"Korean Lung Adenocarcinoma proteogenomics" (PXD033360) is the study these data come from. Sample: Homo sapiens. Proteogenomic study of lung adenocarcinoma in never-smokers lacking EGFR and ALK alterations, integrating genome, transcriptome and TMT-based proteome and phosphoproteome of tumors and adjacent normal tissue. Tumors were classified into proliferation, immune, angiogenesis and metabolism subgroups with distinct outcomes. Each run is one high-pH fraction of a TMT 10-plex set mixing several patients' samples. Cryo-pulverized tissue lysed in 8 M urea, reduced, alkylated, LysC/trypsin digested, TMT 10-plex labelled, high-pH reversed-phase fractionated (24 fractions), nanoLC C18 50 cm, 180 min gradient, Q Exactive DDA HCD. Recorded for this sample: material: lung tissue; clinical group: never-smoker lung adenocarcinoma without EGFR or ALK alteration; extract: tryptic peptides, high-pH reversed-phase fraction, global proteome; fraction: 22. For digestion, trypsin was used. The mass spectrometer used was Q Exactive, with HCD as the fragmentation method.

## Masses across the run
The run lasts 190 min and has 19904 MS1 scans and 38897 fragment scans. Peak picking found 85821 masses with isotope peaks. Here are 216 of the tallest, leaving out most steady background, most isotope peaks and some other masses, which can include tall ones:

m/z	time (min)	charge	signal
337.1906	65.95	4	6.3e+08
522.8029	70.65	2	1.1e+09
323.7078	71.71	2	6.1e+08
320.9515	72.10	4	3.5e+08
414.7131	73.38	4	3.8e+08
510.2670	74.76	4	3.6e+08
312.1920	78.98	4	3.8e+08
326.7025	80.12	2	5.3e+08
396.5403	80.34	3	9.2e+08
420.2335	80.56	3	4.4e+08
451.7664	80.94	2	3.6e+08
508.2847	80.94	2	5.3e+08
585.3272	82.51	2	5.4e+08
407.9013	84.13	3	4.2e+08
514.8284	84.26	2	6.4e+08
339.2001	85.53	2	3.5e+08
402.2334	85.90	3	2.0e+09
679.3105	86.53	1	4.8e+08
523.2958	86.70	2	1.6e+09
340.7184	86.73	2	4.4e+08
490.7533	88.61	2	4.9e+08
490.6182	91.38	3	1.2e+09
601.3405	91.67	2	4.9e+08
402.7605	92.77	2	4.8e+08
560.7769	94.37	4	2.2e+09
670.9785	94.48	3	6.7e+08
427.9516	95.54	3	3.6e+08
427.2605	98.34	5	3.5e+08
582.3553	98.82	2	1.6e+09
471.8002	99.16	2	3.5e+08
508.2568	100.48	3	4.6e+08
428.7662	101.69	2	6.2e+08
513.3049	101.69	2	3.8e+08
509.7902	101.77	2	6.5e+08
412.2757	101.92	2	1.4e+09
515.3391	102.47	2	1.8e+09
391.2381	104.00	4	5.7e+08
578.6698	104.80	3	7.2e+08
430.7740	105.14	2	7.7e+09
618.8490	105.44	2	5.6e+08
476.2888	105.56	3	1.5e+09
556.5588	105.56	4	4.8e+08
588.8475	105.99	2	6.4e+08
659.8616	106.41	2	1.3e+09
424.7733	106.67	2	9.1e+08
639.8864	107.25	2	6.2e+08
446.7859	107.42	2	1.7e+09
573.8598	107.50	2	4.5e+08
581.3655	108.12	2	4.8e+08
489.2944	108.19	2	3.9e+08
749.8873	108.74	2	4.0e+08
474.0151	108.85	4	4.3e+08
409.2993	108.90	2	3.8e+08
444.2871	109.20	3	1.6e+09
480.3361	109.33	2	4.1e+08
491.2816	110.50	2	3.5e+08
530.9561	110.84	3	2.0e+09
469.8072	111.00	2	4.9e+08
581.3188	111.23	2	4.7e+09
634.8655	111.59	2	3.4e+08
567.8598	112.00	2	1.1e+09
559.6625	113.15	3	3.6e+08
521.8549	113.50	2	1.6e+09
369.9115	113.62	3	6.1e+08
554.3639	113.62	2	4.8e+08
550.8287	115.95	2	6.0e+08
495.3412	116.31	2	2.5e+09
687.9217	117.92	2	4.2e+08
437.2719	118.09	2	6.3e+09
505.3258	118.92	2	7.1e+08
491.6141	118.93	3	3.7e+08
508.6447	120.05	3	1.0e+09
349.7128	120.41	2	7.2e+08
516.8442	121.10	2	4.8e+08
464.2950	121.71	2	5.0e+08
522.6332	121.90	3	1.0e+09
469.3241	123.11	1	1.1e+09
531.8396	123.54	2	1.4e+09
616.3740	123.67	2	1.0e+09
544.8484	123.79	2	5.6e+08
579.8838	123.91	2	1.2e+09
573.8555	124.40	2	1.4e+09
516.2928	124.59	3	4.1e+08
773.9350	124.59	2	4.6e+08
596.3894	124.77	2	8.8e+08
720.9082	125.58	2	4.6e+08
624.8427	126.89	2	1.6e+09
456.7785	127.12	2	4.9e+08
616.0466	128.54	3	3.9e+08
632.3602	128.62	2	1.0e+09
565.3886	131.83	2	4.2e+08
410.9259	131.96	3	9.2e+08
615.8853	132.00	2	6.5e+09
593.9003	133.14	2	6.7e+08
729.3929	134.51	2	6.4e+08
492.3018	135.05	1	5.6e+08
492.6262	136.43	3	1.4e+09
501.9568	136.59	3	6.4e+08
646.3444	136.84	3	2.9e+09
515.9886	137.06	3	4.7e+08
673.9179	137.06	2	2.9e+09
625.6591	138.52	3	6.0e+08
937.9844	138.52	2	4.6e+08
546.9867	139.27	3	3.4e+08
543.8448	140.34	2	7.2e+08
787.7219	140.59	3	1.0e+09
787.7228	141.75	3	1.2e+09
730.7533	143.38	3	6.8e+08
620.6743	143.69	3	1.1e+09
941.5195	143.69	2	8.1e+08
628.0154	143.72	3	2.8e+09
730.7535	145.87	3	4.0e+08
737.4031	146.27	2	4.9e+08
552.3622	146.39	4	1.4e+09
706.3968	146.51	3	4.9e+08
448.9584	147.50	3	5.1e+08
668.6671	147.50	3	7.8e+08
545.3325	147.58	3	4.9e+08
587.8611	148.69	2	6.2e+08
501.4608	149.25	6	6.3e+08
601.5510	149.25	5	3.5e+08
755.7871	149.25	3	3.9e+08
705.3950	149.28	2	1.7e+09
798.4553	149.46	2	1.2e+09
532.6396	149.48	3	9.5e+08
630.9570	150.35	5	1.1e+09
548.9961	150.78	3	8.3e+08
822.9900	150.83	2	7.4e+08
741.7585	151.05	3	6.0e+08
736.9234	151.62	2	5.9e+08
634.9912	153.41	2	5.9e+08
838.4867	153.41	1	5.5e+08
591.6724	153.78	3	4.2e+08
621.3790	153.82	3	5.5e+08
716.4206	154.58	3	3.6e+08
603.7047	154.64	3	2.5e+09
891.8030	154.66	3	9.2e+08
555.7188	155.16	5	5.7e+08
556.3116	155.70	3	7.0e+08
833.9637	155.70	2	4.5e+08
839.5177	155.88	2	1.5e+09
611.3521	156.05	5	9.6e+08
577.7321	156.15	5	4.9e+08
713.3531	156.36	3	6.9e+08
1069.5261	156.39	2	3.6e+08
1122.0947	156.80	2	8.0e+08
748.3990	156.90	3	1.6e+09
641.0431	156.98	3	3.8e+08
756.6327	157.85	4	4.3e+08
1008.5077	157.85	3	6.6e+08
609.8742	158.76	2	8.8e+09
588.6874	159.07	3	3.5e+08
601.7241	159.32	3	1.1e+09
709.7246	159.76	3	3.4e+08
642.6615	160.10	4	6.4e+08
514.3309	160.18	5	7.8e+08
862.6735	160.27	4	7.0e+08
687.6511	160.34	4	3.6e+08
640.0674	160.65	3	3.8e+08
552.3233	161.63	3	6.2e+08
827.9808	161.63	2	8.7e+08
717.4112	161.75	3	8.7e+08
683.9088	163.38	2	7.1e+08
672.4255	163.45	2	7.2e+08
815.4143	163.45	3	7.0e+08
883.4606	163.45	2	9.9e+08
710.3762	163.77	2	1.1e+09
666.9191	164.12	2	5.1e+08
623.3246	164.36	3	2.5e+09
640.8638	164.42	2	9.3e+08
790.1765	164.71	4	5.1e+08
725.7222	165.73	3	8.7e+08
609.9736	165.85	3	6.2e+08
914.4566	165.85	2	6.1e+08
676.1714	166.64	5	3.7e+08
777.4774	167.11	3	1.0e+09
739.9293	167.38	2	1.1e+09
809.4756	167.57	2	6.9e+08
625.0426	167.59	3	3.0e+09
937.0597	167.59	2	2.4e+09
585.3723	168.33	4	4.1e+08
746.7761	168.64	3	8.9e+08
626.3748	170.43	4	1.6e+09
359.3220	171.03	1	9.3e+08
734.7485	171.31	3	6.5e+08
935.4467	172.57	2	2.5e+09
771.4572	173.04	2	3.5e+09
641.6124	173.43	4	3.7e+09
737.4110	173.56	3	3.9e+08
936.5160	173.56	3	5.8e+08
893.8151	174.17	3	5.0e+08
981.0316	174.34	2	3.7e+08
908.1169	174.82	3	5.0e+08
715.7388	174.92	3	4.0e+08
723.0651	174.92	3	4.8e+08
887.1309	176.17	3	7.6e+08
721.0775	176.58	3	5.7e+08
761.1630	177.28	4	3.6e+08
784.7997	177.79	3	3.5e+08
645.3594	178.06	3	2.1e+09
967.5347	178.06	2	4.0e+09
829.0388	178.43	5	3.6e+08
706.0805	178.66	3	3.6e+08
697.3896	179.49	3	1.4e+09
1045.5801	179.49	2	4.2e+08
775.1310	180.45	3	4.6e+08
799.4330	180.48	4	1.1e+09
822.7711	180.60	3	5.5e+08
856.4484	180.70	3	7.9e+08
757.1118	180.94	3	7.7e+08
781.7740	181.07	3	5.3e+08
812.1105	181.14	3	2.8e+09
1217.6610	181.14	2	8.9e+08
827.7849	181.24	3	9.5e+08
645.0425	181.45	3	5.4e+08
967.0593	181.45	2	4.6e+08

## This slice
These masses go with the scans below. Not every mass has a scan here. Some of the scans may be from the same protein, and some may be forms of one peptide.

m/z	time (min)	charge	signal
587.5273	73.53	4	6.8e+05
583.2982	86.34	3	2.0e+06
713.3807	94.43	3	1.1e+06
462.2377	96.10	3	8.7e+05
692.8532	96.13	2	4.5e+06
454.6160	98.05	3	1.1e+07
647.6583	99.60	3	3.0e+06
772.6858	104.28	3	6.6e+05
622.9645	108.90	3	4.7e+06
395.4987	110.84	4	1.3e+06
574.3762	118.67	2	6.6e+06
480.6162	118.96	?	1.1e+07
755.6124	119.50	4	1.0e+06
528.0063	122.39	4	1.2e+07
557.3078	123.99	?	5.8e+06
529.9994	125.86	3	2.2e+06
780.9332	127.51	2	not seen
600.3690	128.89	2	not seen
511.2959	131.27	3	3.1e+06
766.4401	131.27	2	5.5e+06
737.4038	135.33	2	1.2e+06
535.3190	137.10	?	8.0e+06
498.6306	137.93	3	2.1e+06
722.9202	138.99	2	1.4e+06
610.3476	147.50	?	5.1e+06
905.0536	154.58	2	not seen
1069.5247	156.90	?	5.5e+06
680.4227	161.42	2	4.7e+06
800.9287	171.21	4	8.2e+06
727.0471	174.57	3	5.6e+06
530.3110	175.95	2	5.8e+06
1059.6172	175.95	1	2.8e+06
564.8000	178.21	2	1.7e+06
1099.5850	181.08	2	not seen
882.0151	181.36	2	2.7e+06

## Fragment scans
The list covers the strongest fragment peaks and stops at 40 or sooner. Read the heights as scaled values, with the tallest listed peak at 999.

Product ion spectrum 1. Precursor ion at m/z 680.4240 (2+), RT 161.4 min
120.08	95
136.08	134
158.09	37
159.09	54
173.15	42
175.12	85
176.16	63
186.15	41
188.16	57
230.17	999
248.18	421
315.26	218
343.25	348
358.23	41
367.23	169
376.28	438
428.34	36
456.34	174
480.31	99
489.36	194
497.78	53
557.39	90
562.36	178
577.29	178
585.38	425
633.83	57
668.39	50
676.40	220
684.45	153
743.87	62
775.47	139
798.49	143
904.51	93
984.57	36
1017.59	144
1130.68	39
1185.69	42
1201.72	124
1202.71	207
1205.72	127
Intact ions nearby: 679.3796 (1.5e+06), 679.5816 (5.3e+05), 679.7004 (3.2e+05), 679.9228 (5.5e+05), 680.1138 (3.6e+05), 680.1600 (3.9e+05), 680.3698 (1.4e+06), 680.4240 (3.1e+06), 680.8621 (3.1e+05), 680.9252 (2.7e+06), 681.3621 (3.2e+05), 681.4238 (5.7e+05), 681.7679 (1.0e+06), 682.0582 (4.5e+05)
Marked peaks: 376.28: y1; 562.36: y2; 676.40: y3; 775.47: y4; 904.51: y5; 1017.59: y6; 343.25: b1; 456.34: b2; 585.38: b3; 684.45: b4; 798.49: b5; 984.57: b6; 315.26: a1; 428.34: a2; 557.39: a3; 159.09: imm(W); 230.17: intact tag
Rank 1: [TMT6plex]-LLEVNWK[TMT6plex]
Est. probability: 99%
From: Membrane-bound glycerophospholipid O-acyltransferase 1 (MBOAT1, Q6ZNC8)

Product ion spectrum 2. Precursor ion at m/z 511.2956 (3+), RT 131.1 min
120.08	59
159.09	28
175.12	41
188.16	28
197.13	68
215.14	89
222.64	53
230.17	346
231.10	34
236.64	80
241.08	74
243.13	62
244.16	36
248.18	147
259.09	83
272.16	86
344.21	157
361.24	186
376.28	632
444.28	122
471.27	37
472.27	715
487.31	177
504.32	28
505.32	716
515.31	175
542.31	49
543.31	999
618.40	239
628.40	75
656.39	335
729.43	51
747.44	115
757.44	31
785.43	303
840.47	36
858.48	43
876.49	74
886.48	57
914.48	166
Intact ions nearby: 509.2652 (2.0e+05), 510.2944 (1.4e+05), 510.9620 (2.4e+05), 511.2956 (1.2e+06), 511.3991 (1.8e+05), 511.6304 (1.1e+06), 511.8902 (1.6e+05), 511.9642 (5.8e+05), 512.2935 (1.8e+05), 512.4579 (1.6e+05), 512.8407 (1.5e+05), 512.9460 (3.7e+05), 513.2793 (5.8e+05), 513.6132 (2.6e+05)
Marked peaks: 376.28: y1; 505.32: y2; 618.40: y3; 747.44: y4; 876.49: y5; 344.21: b1; 472.27: b2; 543.31: b3; 656.39: b4; 785.43: b5; 914.48: b6; 487.31: y2-H2O; 244.16: y2-H2O²⁺; 729.43: y4-H2O; 858.48: y5-H2O; 444.28: a2; 515.31: a3; 628.40: a4; 757.44: a5; 886.48: a6; 215.14: internal IE-CO; 231.10: internal EE-CO; 241.08: internal EE-H2O; 243.13: internal IE; 259.09: internal EE; 230.17: intact tag
Rank 1: [TMT6plex]-NQAIEELEK[TMT6plex]
Est. probability: 99%
From: Serine/threonine-protein kinase 26 (STK26, Q9P289)

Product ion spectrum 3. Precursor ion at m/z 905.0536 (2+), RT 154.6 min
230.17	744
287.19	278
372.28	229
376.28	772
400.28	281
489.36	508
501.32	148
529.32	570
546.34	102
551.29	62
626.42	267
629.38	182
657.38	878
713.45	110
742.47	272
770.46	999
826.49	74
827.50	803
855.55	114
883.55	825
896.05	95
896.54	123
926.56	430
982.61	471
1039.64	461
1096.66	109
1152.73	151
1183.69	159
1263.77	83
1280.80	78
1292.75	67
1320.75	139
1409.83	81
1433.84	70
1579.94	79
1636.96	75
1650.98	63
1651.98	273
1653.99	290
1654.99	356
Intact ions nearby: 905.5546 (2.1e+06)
Marked peaks: 376.28: y1; 489.36: y2; 626.42: y3; 713.45: y4; 827.50: y6; 926.56: y7; 1152.73: y9; 1280.80: y10; 1409.83: y11; 287.19: b1; 400.28: b2; 529.32: b3; 657.38: b4; 770.46: b5; 883.55: b6; 982.61: b7; 1039.64: b8; 1096.66: b9; 1183.69: b10; 1320.75: b11; 1433.84: b12; 1263.77: y10-NH3; 372.28: a2; 501.32: a3; 629.38: a4; 742.47: a5; 855.55: a6; 1292.75: a11; 896.05: parent-H2O²⁺; 896.54: parent-NH3²⁺; 230.17: intact tag
Rank 1: [TMT6plex]-GLEQLLVGGSHLK[TMT6plex]
Est. probability: 99%
From: Collagen alpha-1(VI) chain (COL6A1, P12109)

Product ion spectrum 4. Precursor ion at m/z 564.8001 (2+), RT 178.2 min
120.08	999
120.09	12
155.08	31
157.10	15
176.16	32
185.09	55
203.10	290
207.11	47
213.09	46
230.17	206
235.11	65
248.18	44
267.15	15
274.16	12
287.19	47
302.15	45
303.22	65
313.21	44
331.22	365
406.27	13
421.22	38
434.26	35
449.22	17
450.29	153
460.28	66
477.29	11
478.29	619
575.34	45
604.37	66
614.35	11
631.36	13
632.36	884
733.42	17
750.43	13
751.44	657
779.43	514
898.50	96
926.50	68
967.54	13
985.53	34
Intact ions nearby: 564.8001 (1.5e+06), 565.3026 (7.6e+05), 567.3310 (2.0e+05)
Marked peaks: 203.10: y2; 331.22: b1; 478.29: b2; 575.34: b3; 632.36: b4; 779.43: b5; 926.50: b6; 185.09: y2-H2O; 460.28: b2-H2O; 614.35: b4-H2O; 303.22: a1; 450.29: a2; 604.37: a4; 751.44: a5; 898.50: a6; 155.08: internal PG; 207.11: internal FS-CO; 235.11: internal FS; 302.15: internal FPG; 449.22: internal FPGF; 120.08: imm(F); 230.17: intact tag
Rank 1: [TMT6plex]-TFPGFFSP
Est. probability: 99%
From: Fibrinogen alpha chain (FGA, P02671)

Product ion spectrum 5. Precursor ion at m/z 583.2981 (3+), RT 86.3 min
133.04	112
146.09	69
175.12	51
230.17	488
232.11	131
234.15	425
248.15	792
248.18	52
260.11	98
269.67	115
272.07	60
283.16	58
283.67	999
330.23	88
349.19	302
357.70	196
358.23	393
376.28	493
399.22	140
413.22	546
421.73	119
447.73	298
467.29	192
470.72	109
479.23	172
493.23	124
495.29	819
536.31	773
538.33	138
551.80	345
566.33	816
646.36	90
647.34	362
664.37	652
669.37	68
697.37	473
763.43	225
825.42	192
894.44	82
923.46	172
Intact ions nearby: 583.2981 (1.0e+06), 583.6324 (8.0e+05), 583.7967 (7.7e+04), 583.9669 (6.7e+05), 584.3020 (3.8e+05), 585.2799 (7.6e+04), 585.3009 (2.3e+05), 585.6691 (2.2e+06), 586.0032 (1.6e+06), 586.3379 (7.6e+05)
Marked peaks: 376.28: y1; 536.31: y2; 664.37: y3; 763.43: y4; 923.46: y5; 358.23: b1; 495.29: b2; 248.15: b2²⁺; 566.33: b3; 283.67: b3²⁺; 697.37: b4; 349.19: b4²⁺; 825.42: b5; 413.22: b5²⁺; 493.23: b6²⁺; 647.34: y3-NH3; 330.23: a1; 467.29: a2; 538.33: a3; 669.37: a4; 232.11: internal MQ-CO; 260.11: internal MQ; 133.04: imm(C(cam)); 230.17: intact tag
Rank 1: [TMT6plex]-QHAMQC[Carbamidomethyl]VQC[Carbamidomethyl]K[TMT6plex]
Est. probability: 99%
From: Four and a half LIM domains protein 2 (FHL2, Q14192)

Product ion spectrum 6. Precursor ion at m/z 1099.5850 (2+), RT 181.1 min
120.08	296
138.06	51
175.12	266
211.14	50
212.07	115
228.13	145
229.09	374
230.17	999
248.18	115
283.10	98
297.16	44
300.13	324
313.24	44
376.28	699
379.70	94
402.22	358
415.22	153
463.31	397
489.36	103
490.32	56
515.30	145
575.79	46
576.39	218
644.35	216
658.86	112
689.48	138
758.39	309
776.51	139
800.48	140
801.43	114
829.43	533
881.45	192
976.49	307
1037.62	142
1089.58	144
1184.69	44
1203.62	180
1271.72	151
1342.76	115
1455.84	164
Marked peaks: 376.28: y1; 463.31: y2; 576.39: y3; 689.48: y4; 776.51: y5; 1037.62: y7; 1184.69: y8; 1271.72: y9; 1342.76: y10; 1455.84: y11; 229.09: b2; 300.13: b3; 212.07: b2-NH3; 283.10: b3-NH3; 120.08: imm(F); 230.17: intact tag
Rank 1: NNAASEGVLASFFNSLLSK[TMT6plex]
Est. probability: 99%
From: Cytoplasmic dynein 1 light intermediate chain 2 (DYNC1LI2, O43237)

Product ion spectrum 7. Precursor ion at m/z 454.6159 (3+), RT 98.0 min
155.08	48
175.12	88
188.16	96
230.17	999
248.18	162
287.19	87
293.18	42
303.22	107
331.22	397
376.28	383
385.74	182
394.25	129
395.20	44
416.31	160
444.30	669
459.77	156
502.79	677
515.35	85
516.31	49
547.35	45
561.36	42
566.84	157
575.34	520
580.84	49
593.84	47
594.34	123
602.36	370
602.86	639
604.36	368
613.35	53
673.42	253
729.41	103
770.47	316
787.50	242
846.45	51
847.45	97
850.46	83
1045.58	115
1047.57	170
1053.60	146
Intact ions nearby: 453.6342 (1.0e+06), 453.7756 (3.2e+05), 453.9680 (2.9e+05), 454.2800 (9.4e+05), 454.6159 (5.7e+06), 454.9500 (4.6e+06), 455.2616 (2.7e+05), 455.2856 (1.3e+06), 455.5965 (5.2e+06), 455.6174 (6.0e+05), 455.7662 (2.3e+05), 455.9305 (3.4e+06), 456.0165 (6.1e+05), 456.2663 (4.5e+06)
Marked peaks: 376.28: y1; 787.50: y5; 394.25: y5²⁺; 459.77: y6²⁺; 516.31: y7²⁺; 331.22: b1; 444.30: b2; 575.34: b3; 729.41: b5; 515.35: y2-NH3; 673.42: y4-NH3; 770.47: y5-NH3; 385.74: y5-NH3²⁺; 303.22: a1; 416.31: a2; 547.35: a3; 155.08: internal PG; 230.17: intact tag
Rank 1: [TMT6plex]-TIMPGTRK[TMT6plex]
Est. probability: 99%
From: Four and a half LIM domains protein 2 (FHL2, Q14192)

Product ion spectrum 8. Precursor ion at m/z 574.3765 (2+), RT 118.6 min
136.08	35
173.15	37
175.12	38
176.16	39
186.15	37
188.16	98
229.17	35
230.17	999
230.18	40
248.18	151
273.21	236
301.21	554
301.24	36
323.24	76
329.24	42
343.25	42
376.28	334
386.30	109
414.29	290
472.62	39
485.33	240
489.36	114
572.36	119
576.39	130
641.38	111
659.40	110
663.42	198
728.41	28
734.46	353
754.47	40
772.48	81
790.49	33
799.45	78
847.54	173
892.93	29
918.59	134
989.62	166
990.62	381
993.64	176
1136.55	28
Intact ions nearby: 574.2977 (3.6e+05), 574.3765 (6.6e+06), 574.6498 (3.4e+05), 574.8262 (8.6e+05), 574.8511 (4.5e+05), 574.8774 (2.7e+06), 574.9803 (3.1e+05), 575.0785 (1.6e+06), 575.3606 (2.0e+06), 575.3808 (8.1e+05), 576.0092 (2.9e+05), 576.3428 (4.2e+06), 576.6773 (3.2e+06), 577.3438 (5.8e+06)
Marked peaks: 376.28: y1; 489.36: y2; 576.39: y3; 663.42: y4; 734.46: y5; 847.54: y6; 301.21: b1; 414.29: b2; 485.33: b3; 572.36: b4; 659.40: b5; 772.48: b6; 641.38: b5-H2O; 754.47: b6-H2O; 273.21: a1; 386.30: a2; 230.17: intact tag
Rank 1: [TMT6plex]-AIASSLK[TMT6plex]
Est. probability: 99%
From: ATP synthase peripheral stalk subunit d, mitochondrial (ATP5PD, O75947)

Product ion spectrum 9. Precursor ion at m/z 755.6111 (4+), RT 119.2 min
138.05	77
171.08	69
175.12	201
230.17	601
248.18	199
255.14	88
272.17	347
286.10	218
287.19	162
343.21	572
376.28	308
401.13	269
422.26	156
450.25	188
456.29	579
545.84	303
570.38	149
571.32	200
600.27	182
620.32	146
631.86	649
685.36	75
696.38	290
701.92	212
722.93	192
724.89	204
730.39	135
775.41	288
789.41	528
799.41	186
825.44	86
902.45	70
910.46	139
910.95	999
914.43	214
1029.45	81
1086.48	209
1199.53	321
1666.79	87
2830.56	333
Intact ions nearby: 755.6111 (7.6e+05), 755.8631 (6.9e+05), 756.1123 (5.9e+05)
Marked peaks: 175.12: y1; 272.17: y2; 343.21: y3; 456.29: y4; 571.32: y5; 685.36: y6; 799.41: y7; 914.43: y8; 1029.45: y9; 1086.48: y10; 1199.53: y11; 600.27: y11²⁺; 287.19: b1; 450.25: b2; 620.32: b4; 545.84: b6²⁺; 631.86: b8²⁺; 696.38: b9²⁺; 724.89: b10²⁺; 789.41: b11²⁺; 910.95: b14²⁺; 255.14: y2-NH3; 902.45: b14-NH3²⁺; 422.26: a2; 171.08: internal P[Oxidation]G; 286.10: internal GDP[Oxidation]; 401.13: internal DP[Oxidation]GD; 230.17: intact tag
Rank 1: [TMT6plex]-GYP[Oxidation]GLK[TMT6plex]GDEGEAGDP[Oxidation]GDDNNDIAPR
Est. probability: 75%
Other candidates: none of these, 25%
From: Collagen alpha-1(VI) chain (COL6A1, P12109), if the peptide is right

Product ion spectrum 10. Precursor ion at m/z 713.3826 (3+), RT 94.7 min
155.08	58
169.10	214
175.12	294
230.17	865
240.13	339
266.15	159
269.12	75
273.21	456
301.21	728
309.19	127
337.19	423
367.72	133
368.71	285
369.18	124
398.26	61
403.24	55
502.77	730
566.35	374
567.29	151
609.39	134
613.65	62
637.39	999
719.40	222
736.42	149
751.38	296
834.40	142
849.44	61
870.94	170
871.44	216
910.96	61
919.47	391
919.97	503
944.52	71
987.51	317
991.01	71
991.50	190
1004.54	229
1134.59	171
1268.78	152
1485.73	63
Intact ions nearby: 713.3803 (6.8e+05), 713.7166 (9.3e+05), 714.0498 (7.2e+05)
Marked peaks: 175.12: y1; 736.42: y7; 368.71: y7²⁺; 1004.54: y10; 502.77: y10²⁺; 567.29: y11²⁺; 751.38: y15²⁺; 870.94: y18²⁺; 919.47: y19²⁺; 301.21: b1; 398.26: b2; 566.35: b4; 637.39: b5; 1134.59: b10; 719.40: y7-NH3; 987.51: y10-NH3; 910.96: y19-NH3²⁺; 273.21: a1; 609.39: a5; 155.08: internal PG; 169.10: internal PA; 240.13: internal PAA; 266.15: internal PPA; 269.12: internal PGN; 337.19: internal PPAA; 369.18: internal PAAE; 230.17: intact tag; 871.44: y18²⁺+i; 919.97: y19²⁺+i
Rank 1: [TMT6plex]-APPAAPAAEEPGNPGGPPRR
Est. probability: 90%
From: Isoform 2 of NHS-like protein 3 (NHSL3, Q9P206-2)

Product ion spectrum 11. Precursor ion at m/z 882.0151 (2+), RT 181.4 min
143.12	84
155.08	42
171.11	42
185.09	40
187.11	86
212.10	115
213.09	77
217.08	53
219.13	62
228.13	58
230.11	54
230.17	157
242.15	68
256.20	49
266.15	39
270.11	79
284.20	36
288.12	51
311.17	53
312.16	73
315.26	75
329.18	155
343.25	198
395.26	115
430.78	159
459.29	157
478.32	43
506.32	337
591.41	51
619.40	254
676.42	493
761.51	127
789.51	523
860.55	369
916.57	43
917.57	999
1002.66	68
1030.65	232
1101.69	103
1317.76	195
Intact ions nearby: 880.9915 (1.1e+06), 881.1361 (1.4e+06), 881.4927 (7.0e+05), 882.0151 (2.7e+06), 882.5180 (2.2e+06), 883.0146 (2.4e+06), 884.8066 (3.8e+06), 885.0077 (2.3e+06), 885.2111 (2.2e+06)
Marked peaks: 219.13: y2; 343.25: b1; 506.32: b2; 619.40: b3; 676.42: b4; 789.51: b5; 860.55: b6; 917.57: b7; 1030.65: b8; 1101.69: b9; 1317.76: b11; 329.18: y3-H2O; 315.26: a1; 478.32: a2; 591.41: a3; 761.51: a5; 1002.66: a8; 143.12: internal IG-CO; 171.11: internal IG; 212.10: internal QT-H2O; 217.08: internal TD; 228.13: internal VQ; 230.11: internal QT; 242.15: internal GLA; 270.11: internal ATD-H2O; 284.20: internal IGL; 288.12: internal ATD; 230.17: intact tag
Rank 1: [TMT6plex]-LYIGLAGLATDVQTV
Est. probability: 99%
From: Proteasome subunit beta type-3 (PSMB3, P49720)

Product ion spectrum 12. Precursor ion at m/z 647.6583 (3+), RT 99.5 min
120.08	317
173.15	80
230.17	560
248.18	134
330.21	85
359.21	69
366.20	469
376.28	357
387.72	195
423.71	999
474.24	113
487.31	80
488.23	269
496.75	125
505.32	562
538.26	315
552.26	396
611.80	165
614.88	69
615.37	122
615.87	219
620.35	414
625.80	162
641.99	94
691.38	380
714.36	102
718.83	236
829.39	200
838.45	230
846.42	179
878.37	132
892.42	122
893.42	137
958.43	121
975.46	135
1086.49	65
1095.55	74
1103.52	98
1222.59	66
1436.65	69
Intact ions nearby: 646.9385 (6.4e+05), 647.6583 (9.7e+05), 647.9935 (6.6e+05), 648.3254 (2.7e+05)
Marked peaks: 376.28: y1; 505.32: y2; 620.35: y3; 691.38: y4; 838.45: y5; 1095.55: y7; 359.21: b1; 366.20: b4²⁺; 846.42: b5; 423.71: b5²⁺; 975.46: b6; 488.23: b6²⁺; 1103.52: b7; 552.26: b7²⁺; 625.80: b8²⁺; 1436.65: b10; 718.83: b10²⁺; 487.31: y2-H2O; 714.36: b4-NH3; 829.39: b5-NH3; 958.43: b6-NH3; 1086.49: b7-NH3; 641.99: parent-NH3³⁺; 120.08: imm(F); 230.17: intact tag
Rank 1: [TMT6plex]-ERTDDEQFADEK[TMT6plex]
Est. probability: 99%
From: Calcium-binding protein 39-like (CAB39L, Q9H9S4)

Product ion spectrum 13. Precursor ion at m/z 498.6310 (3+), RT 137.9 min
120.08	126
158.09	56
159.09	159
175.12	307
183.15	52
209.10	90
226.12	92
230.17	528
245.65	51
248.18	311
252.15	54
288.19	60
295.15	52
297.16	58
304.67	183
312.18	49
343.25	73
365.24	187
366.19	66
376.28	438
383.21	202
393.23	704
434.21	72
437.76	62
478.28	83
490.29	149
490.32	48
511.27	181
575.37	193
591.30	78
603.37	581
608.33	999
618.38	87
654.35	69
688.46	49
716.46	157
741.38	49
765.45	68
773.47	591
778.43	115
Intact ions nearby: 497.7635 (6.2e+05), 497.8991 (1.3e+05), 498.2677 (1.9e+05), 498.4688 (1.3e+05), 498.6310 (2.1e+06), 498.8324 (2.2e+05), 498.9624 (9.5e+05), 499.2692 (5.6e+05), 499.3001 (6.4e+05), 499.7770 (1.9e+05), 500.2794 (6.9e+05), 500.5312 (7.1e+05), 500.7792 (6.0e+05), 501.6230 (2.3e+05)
Marked peaks: 175.12: y1; 312.18: y2; 383.21: y3; 511.27: y4; 608.33: y5; 304.67: y5²⁺; 778.43: y7; 393.23: b1; 490.29: b2; 603.37: b3; 716.46: b4; 773.47: b5; 158.09: y1-NH3; 295.15: y2-NH3; 366.19: y3-NH3; 591.30: y5-NH3; 365.24: a1; 575.37: a3; 688.46: a4; 209.10: internal AH; 226.12: internal PQ; 297.16: internal PQA; 434.21: internal PQAH; 230.17: intact tag
Rank 1: [TMT6plex]-YPILGIPQAHR
Est. probability: 99%
From: Mitotic interactor and substrate of PLK1 (MISP, Q8IVT2)

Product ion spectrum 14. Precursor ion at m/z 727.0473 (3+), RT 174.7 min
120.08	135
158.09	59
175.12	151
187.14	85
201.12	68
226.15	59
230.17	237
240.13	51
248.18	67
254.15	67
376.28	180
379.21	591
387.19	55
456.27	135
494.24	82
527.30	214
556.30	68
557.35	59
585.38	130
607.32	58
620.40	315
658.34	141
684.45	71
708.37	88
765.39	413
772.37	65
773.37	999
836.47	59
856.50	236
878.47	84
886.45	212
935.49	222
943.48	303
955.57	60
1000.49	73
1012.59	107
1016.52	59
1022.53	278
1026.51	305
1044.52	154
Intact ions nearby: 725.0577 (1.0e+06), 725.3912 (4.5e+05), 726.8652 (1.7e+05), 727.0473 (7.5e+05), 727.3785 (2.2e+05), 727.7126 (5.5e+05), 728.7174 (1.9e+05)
Marked peaks: 175.12: y1; 379.21: y3; 494.24: y4; 607.32: y5; 708.37: y6; 765.39: y7; 878.47: y8; 935.49: y9; 1022.53: y10; 456.27: b2; 527.30: b3; 658.34: b4; 773.37: b5; 886.45: b6; 943.48: b7; 1044.52: b8; 158.09: y1-NH3; 1026.51: b8-H2O; 1016.52: a8; 201.12: internal LS; 387.19: internal DLGT; 120.08: imm(F); 230.17: intact tag
Rank 1: [TMT6plex]-PEAMDLGTLSGIGTLDGFR
Est. probability: 99%
From: Fibrinogen alpha chain (FGA, P02671)

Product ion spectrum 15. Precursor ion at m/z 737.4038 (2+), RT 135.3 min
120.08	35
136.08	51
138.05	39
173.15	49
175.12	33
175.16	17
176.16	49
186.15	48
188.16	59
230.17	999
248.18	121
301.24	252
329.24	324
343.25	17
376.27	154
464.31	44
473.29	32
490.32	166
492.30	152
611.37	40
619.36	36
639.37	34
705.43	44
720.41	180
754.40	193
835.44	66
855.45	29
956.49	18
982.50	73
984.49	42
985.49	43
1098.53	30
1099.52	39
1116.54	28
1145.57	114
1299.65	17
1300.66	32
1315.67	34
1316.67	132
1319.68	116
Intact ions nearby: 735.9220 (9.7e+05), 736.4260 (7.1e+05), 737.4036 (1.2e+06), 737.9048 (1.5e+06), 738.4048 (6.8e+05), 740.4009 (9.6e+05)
Marked peaks: 376.27: y1; 490.32: y2; 619.36: y3; 720.41: y4; 835.44: y5; 982.50: y6; 1145.57: y7; 329.24: b1; 492.30: b2; 639.37: b3; 754.40: b4; 855.45: b5; 984.49: b6; 1098.53: b7; 473.29: y2-NH3; 301.24: a1; 464.31: a2; 611.37: a3; 956.49: a6; 120.08: imm(F); 136.08: imm(Y); 230.17: intact tag; 985.49: b6+i
Rank 1: [TMT6plex]-VYFDTENK[TMT6plex]
Est. probability: 99%
From: Elongation factor G, mitochondrial (GFM1, Q96RP9)

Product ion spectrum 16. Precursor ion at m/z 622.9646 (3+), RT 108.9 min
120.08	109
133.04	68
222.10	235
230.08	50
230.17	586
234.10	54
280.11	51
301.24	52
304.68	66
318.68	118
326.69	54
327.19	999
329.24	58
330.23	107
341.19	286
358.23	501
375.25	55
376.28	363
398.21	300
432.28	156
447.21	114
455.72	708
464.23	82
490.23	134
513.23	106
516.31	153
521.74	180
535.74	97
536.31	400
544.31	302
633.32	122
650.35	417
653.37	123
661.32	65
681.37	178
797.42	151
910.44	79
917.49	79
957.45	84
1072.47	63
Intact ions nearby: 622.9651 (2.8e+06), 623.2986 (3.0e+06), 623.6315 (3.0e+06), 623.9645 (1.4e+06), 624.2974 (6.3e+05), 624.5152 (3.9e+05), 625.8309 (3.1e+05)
Marked peaks: 376.28: y1; 536.31: y2; 650.35: y3; 797.42: y4; 957.45: y5; 1072.47: y6; 358.23: b1; 544.31: b2; 681.37: b3; 341.19: b3²⁺; 398.21: b4²⁺; 910.44: b5; 455.72: b5²⁺; 535.74: b6²⁺; 633.32: y3-NH3; 447.21: b5-NH3²⁺; 330.23: a1; 516.31: a2; 653.37: a3; 230.08: internal ND; 120.08: imm(F); 133.04: imm(C(cam)); 230.17: intact tag
Rank 1: [TMT6plex]-QWHNDC[Carbamidomethyl]FNC[Carbamidomethyl]K[TMT6plex]
Est. probability: 99%
From: Four and a half LIM domains protein 2 (FHL2, Q14192)

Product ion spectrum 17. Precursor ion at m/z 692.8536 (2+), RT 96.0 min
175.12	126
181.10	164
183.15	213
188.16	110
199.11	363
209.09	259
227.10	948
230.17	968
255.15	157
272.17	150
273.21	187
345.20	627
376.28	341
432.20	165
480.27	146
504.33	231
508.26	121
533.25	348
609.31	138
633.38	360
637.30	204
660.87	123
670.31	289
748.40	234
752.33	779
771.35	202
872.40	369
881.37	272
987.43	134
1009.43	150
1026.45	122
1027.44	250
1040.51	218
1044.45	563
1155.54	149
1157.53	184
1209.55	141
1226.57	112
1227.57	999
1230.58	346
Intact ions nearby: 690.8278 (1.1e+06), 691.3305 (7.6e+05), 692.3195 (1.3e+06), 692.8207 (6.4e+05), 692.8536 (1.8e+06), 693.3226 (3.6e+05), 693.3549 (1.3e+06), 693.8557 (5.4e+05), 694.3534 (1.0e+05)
Marked peaks: 376.28: y1; 504.33: y2; 633.38: y3; 748.40: y4; 1040.51: y6; 345.20: b1; 508.26: b2; 637.30: b3; 752.33: b4; 881.37: b5; 1009.43: b6; 480.27: a2; 609.31: a3; 230.17: intact tag
Rank 1: [TMT6plex]-DYEDQ[Deamidated]QK[TMT6plex]
Est. probability: 99%
From: Fibrinogen alpha chain (FGA, P02671)

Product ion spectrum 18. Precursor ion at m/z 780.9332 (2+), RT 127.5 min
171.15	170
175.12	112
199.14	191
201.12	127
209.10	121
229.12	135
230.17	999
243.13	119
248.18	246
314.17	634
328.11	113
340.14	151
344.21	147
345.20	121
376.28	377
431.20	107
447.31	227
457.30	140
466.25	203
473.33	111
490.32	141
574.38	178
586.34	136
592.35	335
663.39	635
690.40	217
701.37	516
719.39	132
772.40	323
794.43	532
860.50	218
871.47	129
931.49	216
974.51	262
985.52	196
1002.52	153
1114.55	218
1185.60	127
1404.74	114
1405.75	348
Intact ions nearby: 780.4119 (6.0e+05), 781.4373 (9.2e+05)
Marked peaks: 376.28: y1; 447.31: y2; 690.40: y4; 860.50: y6; 344.21: b2; 457.30: b3; 586.34: b4; 701.37: b5; 772.40: b6; 871.47: b7; 985.52: b8; 1114.55: b9; 1185.60: b10; 230.17: intact tag
Rank 1: [TMT6plex]-GGLEDAVNEAK[TMT6plex]
Est. probability: 99%
From: Collagen alpha-1(VI) chain (COL6A1, P12109)

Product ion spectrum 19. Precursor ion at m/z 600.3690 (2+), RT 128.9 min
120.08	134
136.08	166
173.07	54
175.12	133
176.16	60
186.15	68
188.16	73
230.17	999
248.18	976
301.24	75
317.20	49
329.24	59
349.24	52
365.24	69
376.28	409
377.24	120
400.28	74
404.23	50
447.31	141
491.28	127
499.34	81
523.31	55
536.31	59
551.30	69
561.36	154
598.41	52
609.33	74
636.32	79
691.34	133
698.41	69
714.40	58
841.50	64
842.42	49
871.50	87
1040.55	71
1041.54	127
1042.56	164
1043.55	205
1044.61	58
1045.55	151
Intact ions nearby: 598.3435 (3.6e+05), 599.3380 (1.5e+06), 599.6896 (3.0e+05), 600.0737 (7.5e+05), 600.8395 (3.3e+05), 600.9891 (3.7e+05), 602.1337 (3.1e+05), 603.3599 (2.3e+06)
Marked peaks: 175.12: y1; 871.50: y8; 329.24: b1; 400.28: b2; 499.34: b3; 598.41: b4; 841.50: b6; 301.24: a1; 230.17: intact tag
Rank 1: [TMT6plex]-VAVVNQ[Deamidated]IAR
Est. probability: 50%
Other candidates: [TMT6plex]-VAVVN[Deamidated]QIAR, 35%; none of these, 15%
From: Spectrin beta chain, non-erythrocytic 1 (SPTBN1, Q01082)

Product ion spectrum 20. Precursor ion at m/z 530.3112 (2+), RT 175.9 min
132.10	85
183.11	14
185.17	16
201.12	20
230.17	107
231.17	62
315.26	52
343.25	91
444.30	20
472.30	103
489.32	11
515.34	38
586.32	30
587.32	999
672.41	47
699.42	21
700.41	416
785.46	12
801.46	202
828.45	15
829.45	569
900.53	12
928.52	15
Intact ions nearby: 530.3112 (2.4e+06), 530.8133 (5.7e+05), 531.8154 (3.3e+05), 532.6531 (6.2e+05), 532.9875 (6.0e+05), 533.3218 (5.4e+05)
Marked peaks: 132.10: y1; 231.17: y2; 343.25: b1; 472.30: b2; 587.32: b3; 700.41: b4; 829.45: b5; 928.52: b6; 315.26: a1; 444.30: a2; 672.41: a4; 801.46: a5; 900.53: a6; 230.17: intact tag
Rank 1: [TMT6plex]-LEDLEVI
Est. probability: 90%
Other candidates: [TMT6plex]-LEDLEVL, 10%
From: Spectrin beta chain, non-erythrocytic 1 (SPTBN1, Q01082) (or a close relative)

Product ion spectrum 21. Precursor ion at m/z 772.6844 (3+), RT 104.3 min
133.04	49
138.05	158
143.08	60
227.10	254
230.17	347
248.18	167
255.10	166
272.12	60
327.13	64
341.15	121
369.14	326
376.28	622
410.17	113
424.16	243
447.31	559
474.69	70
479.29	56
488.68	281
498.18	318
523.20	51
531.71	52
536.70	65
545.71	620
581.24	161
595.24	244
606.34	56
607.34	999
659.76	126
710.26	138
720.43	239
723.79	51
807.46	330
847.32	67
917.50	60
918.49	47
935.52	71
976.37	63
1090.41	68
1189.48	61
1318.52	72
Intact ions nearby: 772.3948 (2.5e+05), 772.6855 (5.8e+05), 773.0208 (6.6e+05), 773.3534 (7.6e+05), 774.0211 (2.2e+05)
Marked peaks: -
Rank 1: unidentified

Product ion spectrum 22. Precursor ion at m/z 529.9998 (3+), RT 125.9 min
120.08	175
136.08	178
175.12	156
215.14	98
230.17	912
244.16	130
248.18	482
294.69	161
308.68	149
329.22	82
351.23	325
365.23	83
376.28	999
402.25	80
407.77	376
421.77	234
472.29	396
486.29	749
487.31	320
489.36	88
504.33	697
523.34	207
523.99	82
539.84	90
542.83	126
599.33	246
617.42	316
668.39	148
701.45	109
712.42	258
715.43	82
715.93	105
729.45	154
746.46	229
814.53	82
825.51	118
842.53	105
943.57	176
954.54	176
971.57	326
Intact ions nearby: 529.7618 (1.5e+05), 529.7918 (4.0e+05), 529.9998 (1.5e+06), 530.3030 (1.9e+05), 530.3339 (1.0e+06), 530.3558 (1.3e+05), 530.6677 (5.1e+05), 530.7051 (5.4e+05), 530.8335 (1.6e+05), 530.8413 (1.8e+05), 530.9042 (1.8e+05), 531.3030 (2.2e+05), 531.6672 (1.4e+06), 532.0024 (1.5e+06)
Marked peaks: 376.28: y1; 504.33: y2; 617.42: y3; 746.46: y4; 308.68: b3²⁺; 729.45: b4; 365.23: b4²⁺; 842.53: b5; 421.77: b5²⁺; 971.57: b6; 486.29: b6²⁺; 542.83: b7²⁺; 487.31: y2-NH3; 599.33: b3-NH3; 712.42: b4-NH3; 825.51: b5-NH3; 954.54: b6-NH3; 701.45: a4; 814.53: a5; 943.57: a6; 523.99: parent-H2O³⁺; 215.14: internal TL; 230.17: intact tag
Rank 1: [TMT6plex]-RETLLEIQK[TMT6plex]
Est. probability: 99%
From: Chloride channel CLIC-like protein 1 (CLCC1, Q96S66)

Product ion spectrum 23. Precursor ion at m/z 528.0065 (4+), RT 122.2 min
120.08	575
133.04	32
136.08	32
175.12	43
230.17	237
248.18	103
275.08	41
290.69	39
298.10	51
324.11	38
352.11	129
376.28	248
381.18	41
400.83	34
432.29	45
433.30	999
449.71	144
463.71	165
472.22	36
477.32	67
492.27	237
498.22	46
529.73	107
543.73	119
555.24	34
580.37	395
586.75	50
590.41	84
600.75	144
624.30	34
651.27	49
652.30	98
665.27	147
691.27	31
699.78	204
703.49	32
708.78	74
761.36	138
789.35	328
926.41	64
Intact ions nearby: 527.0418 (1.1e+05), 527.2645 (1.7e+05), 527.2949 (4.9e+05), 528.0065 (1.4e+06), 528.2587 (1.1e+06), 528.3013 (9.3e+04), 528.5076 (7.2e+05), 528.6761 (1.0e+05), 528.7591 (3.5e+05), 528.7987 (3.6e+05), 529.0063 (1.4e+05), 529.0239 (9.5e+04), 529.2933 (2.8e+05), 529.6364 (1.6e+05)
Marked peaks: 376.28: y1; 433.30: y2; 580.37: y3; 290.69: y3²⁺; 492.27: b2; 652.30: b3; 789.35: b4; 926.41: b5; 463.71: b5²⁺; 543.73: b6²⁺; 600.75: b7²⁺; 400.83: b7³⁺; 665.27: b8²⁺; 708.78: b9²⁺; 699.78: b9-H2O²⁺; 624.30: a3; 761.36: a4; 275.08: internal C[Carbamidomethyl]N; 298.10: internal C[Carbamidomethyl]H; 120.08: imm(F); 133.04: imm(C(cam)); 230.17: intact tag
Rank 1: [TMT6plex]-FDC[Carbamidomethyl]HHC[Carbamidomethyl]NESLFGK[TMT6plex]
Est. probability: 99%
From: Four and a half LIM domains protein 2 (FHL2, Q14192)

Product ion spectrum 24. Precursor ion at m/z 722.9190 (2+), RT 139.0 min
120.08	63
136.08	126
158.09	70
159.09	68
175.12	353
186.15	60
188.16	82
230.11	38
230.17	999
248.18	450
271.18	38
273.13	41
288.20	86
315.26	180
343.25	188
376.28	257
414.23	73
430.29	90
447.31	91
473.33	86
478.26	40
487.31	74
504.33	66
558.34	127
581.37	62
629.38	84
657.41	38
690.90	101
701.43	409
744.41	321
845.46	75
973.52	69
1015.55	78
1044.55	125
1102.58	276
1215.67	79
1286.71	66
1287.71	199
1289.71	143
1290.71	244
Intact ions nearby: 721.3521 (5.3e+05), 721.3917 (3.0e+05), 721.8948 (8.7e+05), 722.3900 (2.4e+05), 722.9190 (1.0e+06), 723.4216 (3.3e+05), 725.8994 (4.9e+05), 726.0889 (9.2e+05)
Marked peaks: 175.12: y1; 288.20: y2; 701.43: y6; 1015.55: y10; 1102.58: y11; 343.25: b1; 430.29: b2; 487.31: b3; 558.34: b4; 629.38: b5; 744.41: b6; 845.46: b7; 973.52: b8; 1044.55: b9; 158.09: y1-NH3; 271.18: y2-NH3; 315.26: a1; 230.11: internal TQ; 230.17: intact tag
Rank 1: [TMT6plex]-LSGAADTQALLR
Est. probability: 99%
From: T-cell surface glycoprotein CD3 delta chain (CD3D, P04234)

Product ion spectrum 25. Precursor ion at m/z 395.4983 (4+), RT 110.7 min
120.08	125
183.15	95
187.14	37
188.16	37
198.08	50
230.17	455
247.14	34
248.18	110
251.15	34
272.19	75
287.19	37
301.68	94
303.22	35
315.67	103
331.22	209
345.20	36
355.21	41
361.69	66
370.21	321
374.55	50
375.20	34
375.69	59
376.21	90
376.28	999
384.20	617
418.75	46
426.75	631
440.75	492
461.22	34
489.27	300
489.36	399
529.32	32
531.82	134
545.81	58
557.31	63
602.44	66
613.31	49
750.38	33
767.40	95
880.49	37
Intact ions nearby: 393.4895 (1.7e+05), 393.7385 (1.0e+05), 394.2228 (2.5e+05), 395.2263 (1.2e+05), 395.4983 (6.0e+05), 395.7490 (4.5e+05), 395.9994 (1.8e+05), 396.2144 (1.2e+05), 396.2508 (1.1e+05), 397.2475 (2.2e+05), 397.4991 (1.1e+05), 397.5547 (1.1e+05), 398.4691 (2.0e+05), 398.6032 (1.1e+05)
Marked peaks: 376.28: y1; 489.36: y2; 602.44: y3; 345.20: b1; 251.15: b2²⁺; 315.67: b3²⁺; 767.40: b4; 384.20: b4²⁺; 880.49: b5; 440.75: b5²⁺; 489.27: b6²⁺; 545.81: b7²⁺; 613.31: b3-NH3; 750.38: b4-NH3; 375.20: b4-H2O²⁺; 375.69: b4-NH3²⁺; 230.17: intact tag
Rank 1: [TMT6plex]-DRQ[Deamidated]HLPLIK[TMT6plex]
Est. probability: 99%
From: Fibrinogen alpha chain (FGA, P02671)

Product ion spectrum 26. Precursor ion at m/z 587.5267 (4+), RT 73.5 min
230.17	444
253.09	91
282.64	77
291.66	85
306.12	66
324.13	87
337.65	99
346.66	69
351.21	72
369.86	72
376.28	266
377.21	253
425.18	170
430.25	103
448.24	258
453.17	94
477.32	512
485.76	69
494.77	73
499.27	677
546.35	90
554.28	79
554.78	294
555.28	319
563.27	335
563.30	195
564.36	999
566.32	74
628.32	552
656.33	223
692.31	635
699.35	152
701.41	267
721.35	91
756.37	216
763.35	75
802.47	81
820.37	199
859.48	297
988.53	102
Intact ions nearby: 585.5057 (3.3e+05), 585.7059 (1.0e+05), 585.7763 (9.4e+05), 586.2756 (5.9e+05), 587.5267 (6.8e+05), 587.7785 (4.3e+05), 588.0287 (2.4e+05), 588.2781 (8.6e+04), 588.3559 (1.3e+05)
Marked peaks: 376.28: y1; 477.32: y2; 564.36: y3; 701.41: y4; 351.21: y4²⁺; 802.47: y5; 859.48: y6; 430.25: y6²⁺; 988.53: y7; 494.77: y7²⁺; 563.30: y8²⁺; 656.33: y10²⁺; 377.21: b1; 448.24: b2; 563.27: b3; 692.31: b4; 763.35: b5; 820.37: b6; 546.35: y3-H2O; 485.76: y7-H2O²⁺; 554.78: y8-NH3²⁺; 499.27: b3-CH4SO; 628.32: b4-CH4SO; 699.35: b5-CH4SO; 756.37: b6-CH4SO; 253.09: internal DH; 324.13: internal ADH; 425.18: internal HEGT; 453.17: internal EADH; 230.17: intact tag; 555.28: y8-NH3²⁺+i
Rank 1: [TMT6plex]-M[Oxidation]ADEAGSEADHEGTHSTK[TMT6plex]
Est. probability: 99%
From: Fibrinogen alpha chain (FGA, P02671)

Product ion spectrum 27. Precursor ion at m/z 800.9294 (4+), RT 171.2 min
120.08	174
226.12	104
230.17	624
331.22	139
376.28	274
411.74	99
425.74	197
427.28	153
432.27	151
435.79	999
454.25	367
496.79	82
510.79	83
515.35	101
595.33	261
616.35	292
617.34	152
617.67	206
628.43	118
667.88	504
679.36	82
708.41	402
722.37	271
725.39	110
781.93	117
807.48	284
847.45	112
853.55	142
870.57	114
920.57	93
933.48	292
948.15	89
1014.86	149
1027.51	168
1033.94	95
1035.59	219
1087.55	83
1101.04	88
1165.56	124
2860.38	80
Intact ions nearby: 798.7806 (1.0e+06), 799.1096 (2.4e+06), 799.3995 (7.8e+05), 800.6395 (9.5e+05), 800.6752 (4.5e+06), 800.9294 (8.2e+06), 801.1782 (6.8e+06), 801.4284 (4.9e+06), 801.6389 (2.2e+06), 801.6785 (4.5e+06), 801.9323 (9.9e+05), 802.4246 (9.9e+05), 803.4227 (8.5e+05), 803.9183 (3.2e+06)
Marked peaks: 376.28: y1; 870.57: y5; 435.79: y5²⁺; 667.88: y9²⁺; 725.39: y10²⁺; 781.93: y11²⁺; 847.45: y12²⁺; 617.34: y13³⁺; 679.36: y15³⁺; 722.37: y16³⁺; 331.22: b1; 432.27: b2; 595.33: b3; 708.41: b4; 807.48: b5; 920.57: b6; 1035.59: b7; 933.48: b14²⁺; 1027.51: b16²⁺; 1101.04: b17²⁺; 1165.56: b18²⁺; 515.35: y2-NH3; 628.43: y3-NH3; 853.55: y5-NH3; 427.28: y5-NH3²⁺; 226.12: internal PQ; 120.08: imm(F); 230.17: intact tag; 617.67: y13³⁺+i
Rank 1: [TMT6plex]-TTYLVLDEADRMLDMGFEPQIRK[TMT6plex] isolated at M+1
Est. probability: 99%
From: Probable ATP-dependent RNA helicase DDX5 (DDX5, P17844)

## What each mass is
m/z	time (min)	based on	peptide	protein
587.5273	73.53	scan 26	[TMT6plex]-M[Oxidation]ADEAGSEADHEGTHSTK[TMT6plex]	FGA
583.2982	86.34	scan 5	[TMT6plex]-QHAMQC[Carbamidomethyl]VQC[Carbamidomethyl]K[TMT6plex]	FHL2
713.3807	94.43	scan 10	[TMT6plex]-APPAAPAAEEPGNPGGPPRR	NHSL3
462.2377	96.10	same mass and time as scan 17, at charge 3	[TMT6plex]-DYEDQ[Deamidated]QK[TMT6plex]	FGA
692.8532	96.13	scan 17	[TMT6plex]-DYEDQ[Deamidated]QK[TMT6plex]	FGA
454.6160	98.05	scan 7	[TMT6plex]-TIMPGTRK[TMT6plex]	FHL2
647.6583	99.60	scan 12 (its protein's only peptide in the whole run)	[TMT6plex]-ERTDDEQFADEK[TMT6plex]	CAB39L (rests on one peptide)
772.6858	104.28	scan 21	not assigned	-
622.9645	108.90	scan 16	[TMT6plex]-QWHNDC[Carbamidomethyl]FNC[Carbamidomethyl]K[TMT6plex]	FHL2
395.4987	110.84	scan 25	[TMT6plex]-DRQ[Deamidated]HLPLIK[TMT6plex]	FGA
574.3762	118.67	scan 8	[TMT6plex]-AIASSLK[TMT6plex]	ATP5PD
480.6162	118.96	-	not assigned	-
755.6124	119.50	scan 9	[TMT6plex]-GYP[Oxidation]GLK[TMT6plex]GDEGEAGDP[Oxidation]GDDNNDIAPR (uncertain)	COL6A1, if the peptide is right
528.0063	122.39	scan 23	[TMT6plex]-FDC[Carbamidomethyl]HHC[Carbamidomethyl]NESLFGK[TMT6plex]	FHL2
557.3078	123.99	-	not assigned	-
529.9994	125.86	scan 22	[TMT6plex]-RETLLEIQK[TMT6plex]	CLCC1
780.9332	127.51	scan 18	[TMT6plex]-GGLEDAVNEAK[TMT6plex]	COL6A1
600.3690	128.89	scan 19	[TMT6plex]-VAVVNQ[Deamidated]IAR (site uncertain)	SPTBN1
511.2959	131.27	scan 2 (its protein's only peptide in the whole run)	[TMT6plex]-NQAIEELEK[TMT6plex]	STK26 (rests on one peptide)
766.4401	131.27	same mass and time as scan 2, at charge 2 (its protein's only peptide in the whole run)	[TMT6plex]-NQAIEELEK[TMT6plex]	STK26 (rests on one peptide)
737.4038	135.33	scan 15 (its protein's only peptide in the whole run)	[TMT6plex]-VYFDTENK[TMT6plex]	GFM1 (rests on one peptide)
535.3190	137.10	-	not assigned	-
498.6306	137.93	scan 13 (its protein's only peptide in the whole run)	[TMT6plex]-YPILGIPQAHR	MISP (rests on one peptide)
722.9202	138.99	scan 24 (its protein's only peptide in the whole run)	[TMT6plex]-LSGAADTQALLR	CD3D (rests on one peptide)
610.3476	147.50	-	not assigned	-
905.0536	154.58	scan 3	[TMT6plex]-GLEQLLVGGSHLK[TMT6plex]	COL6A1
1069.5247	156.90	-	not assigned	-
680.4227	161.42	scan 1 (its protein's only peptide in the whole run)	[TMT6plex]-LLEVNWK[TMT6plex]	MBOAT1 (rests on one peptide)
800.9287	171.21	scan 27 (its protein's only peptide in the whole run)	[TMT6plex]-TTYLVLDEADRMLDMGFEPQIRK[TMT6plex] isolated at M+1	DDX5 (rests on one peptide)
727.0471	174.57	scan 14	[TMT6plex]-PEAMDLGTLSGIGTLDGFR	FGA
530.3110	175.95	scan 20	[TMT6plex]-LEDLEVI	SPTBN1 (or a close relative)
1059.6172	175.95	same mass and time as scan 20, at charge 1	[TMT6plex]-LEDLEVI	SPTBN1 (or a close relative)
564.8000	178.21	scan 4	[TMT6plex]-TFPGFFSP	FGA
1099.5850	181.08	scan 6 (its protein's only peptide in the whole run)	NNAASEGVLASFFNSLLSK[TMT6plex]	DYNC1LI2 (rests on one peptide)
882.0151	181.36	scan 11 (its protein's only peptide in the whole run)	[TMT6plex]-LYIGLAGLATDVQTV	PSMB3 (rests on one peptide)

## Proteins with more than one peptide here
- Scans 3 and 18: 2 peptides of Collagen alpha-1(VI) chain (COL6A1, P12109). These scans cover residues 136-148 and 170-180 of its 1028 residues. Scan 9 may belong here too.
- Scans 4, 14, 17, 25 and 26: 5 peptides of Fibrinogen alpha chain (FGA, P02671). These scans cover residues 196-202, 217-225, 492-510, 528-535 and 603-620 of its 866 residues.
- Scans 5, 7, 16 and 23: 4 peptides of Four and a half LIM domains protein 2 (FHL2, Q14192). These scans cover residues 5-17, 107-114, 157-166 and 243-252 of its 279 residues.
- Scans 19 and 20: 2 peptides of Spectrin beta chain, non-erythrocytic 1 (SPTBN1, Q01082). These scans cover residues 881-887 and 905-913 of its 2364 residues. 1 of the peptides could also come from a close relative.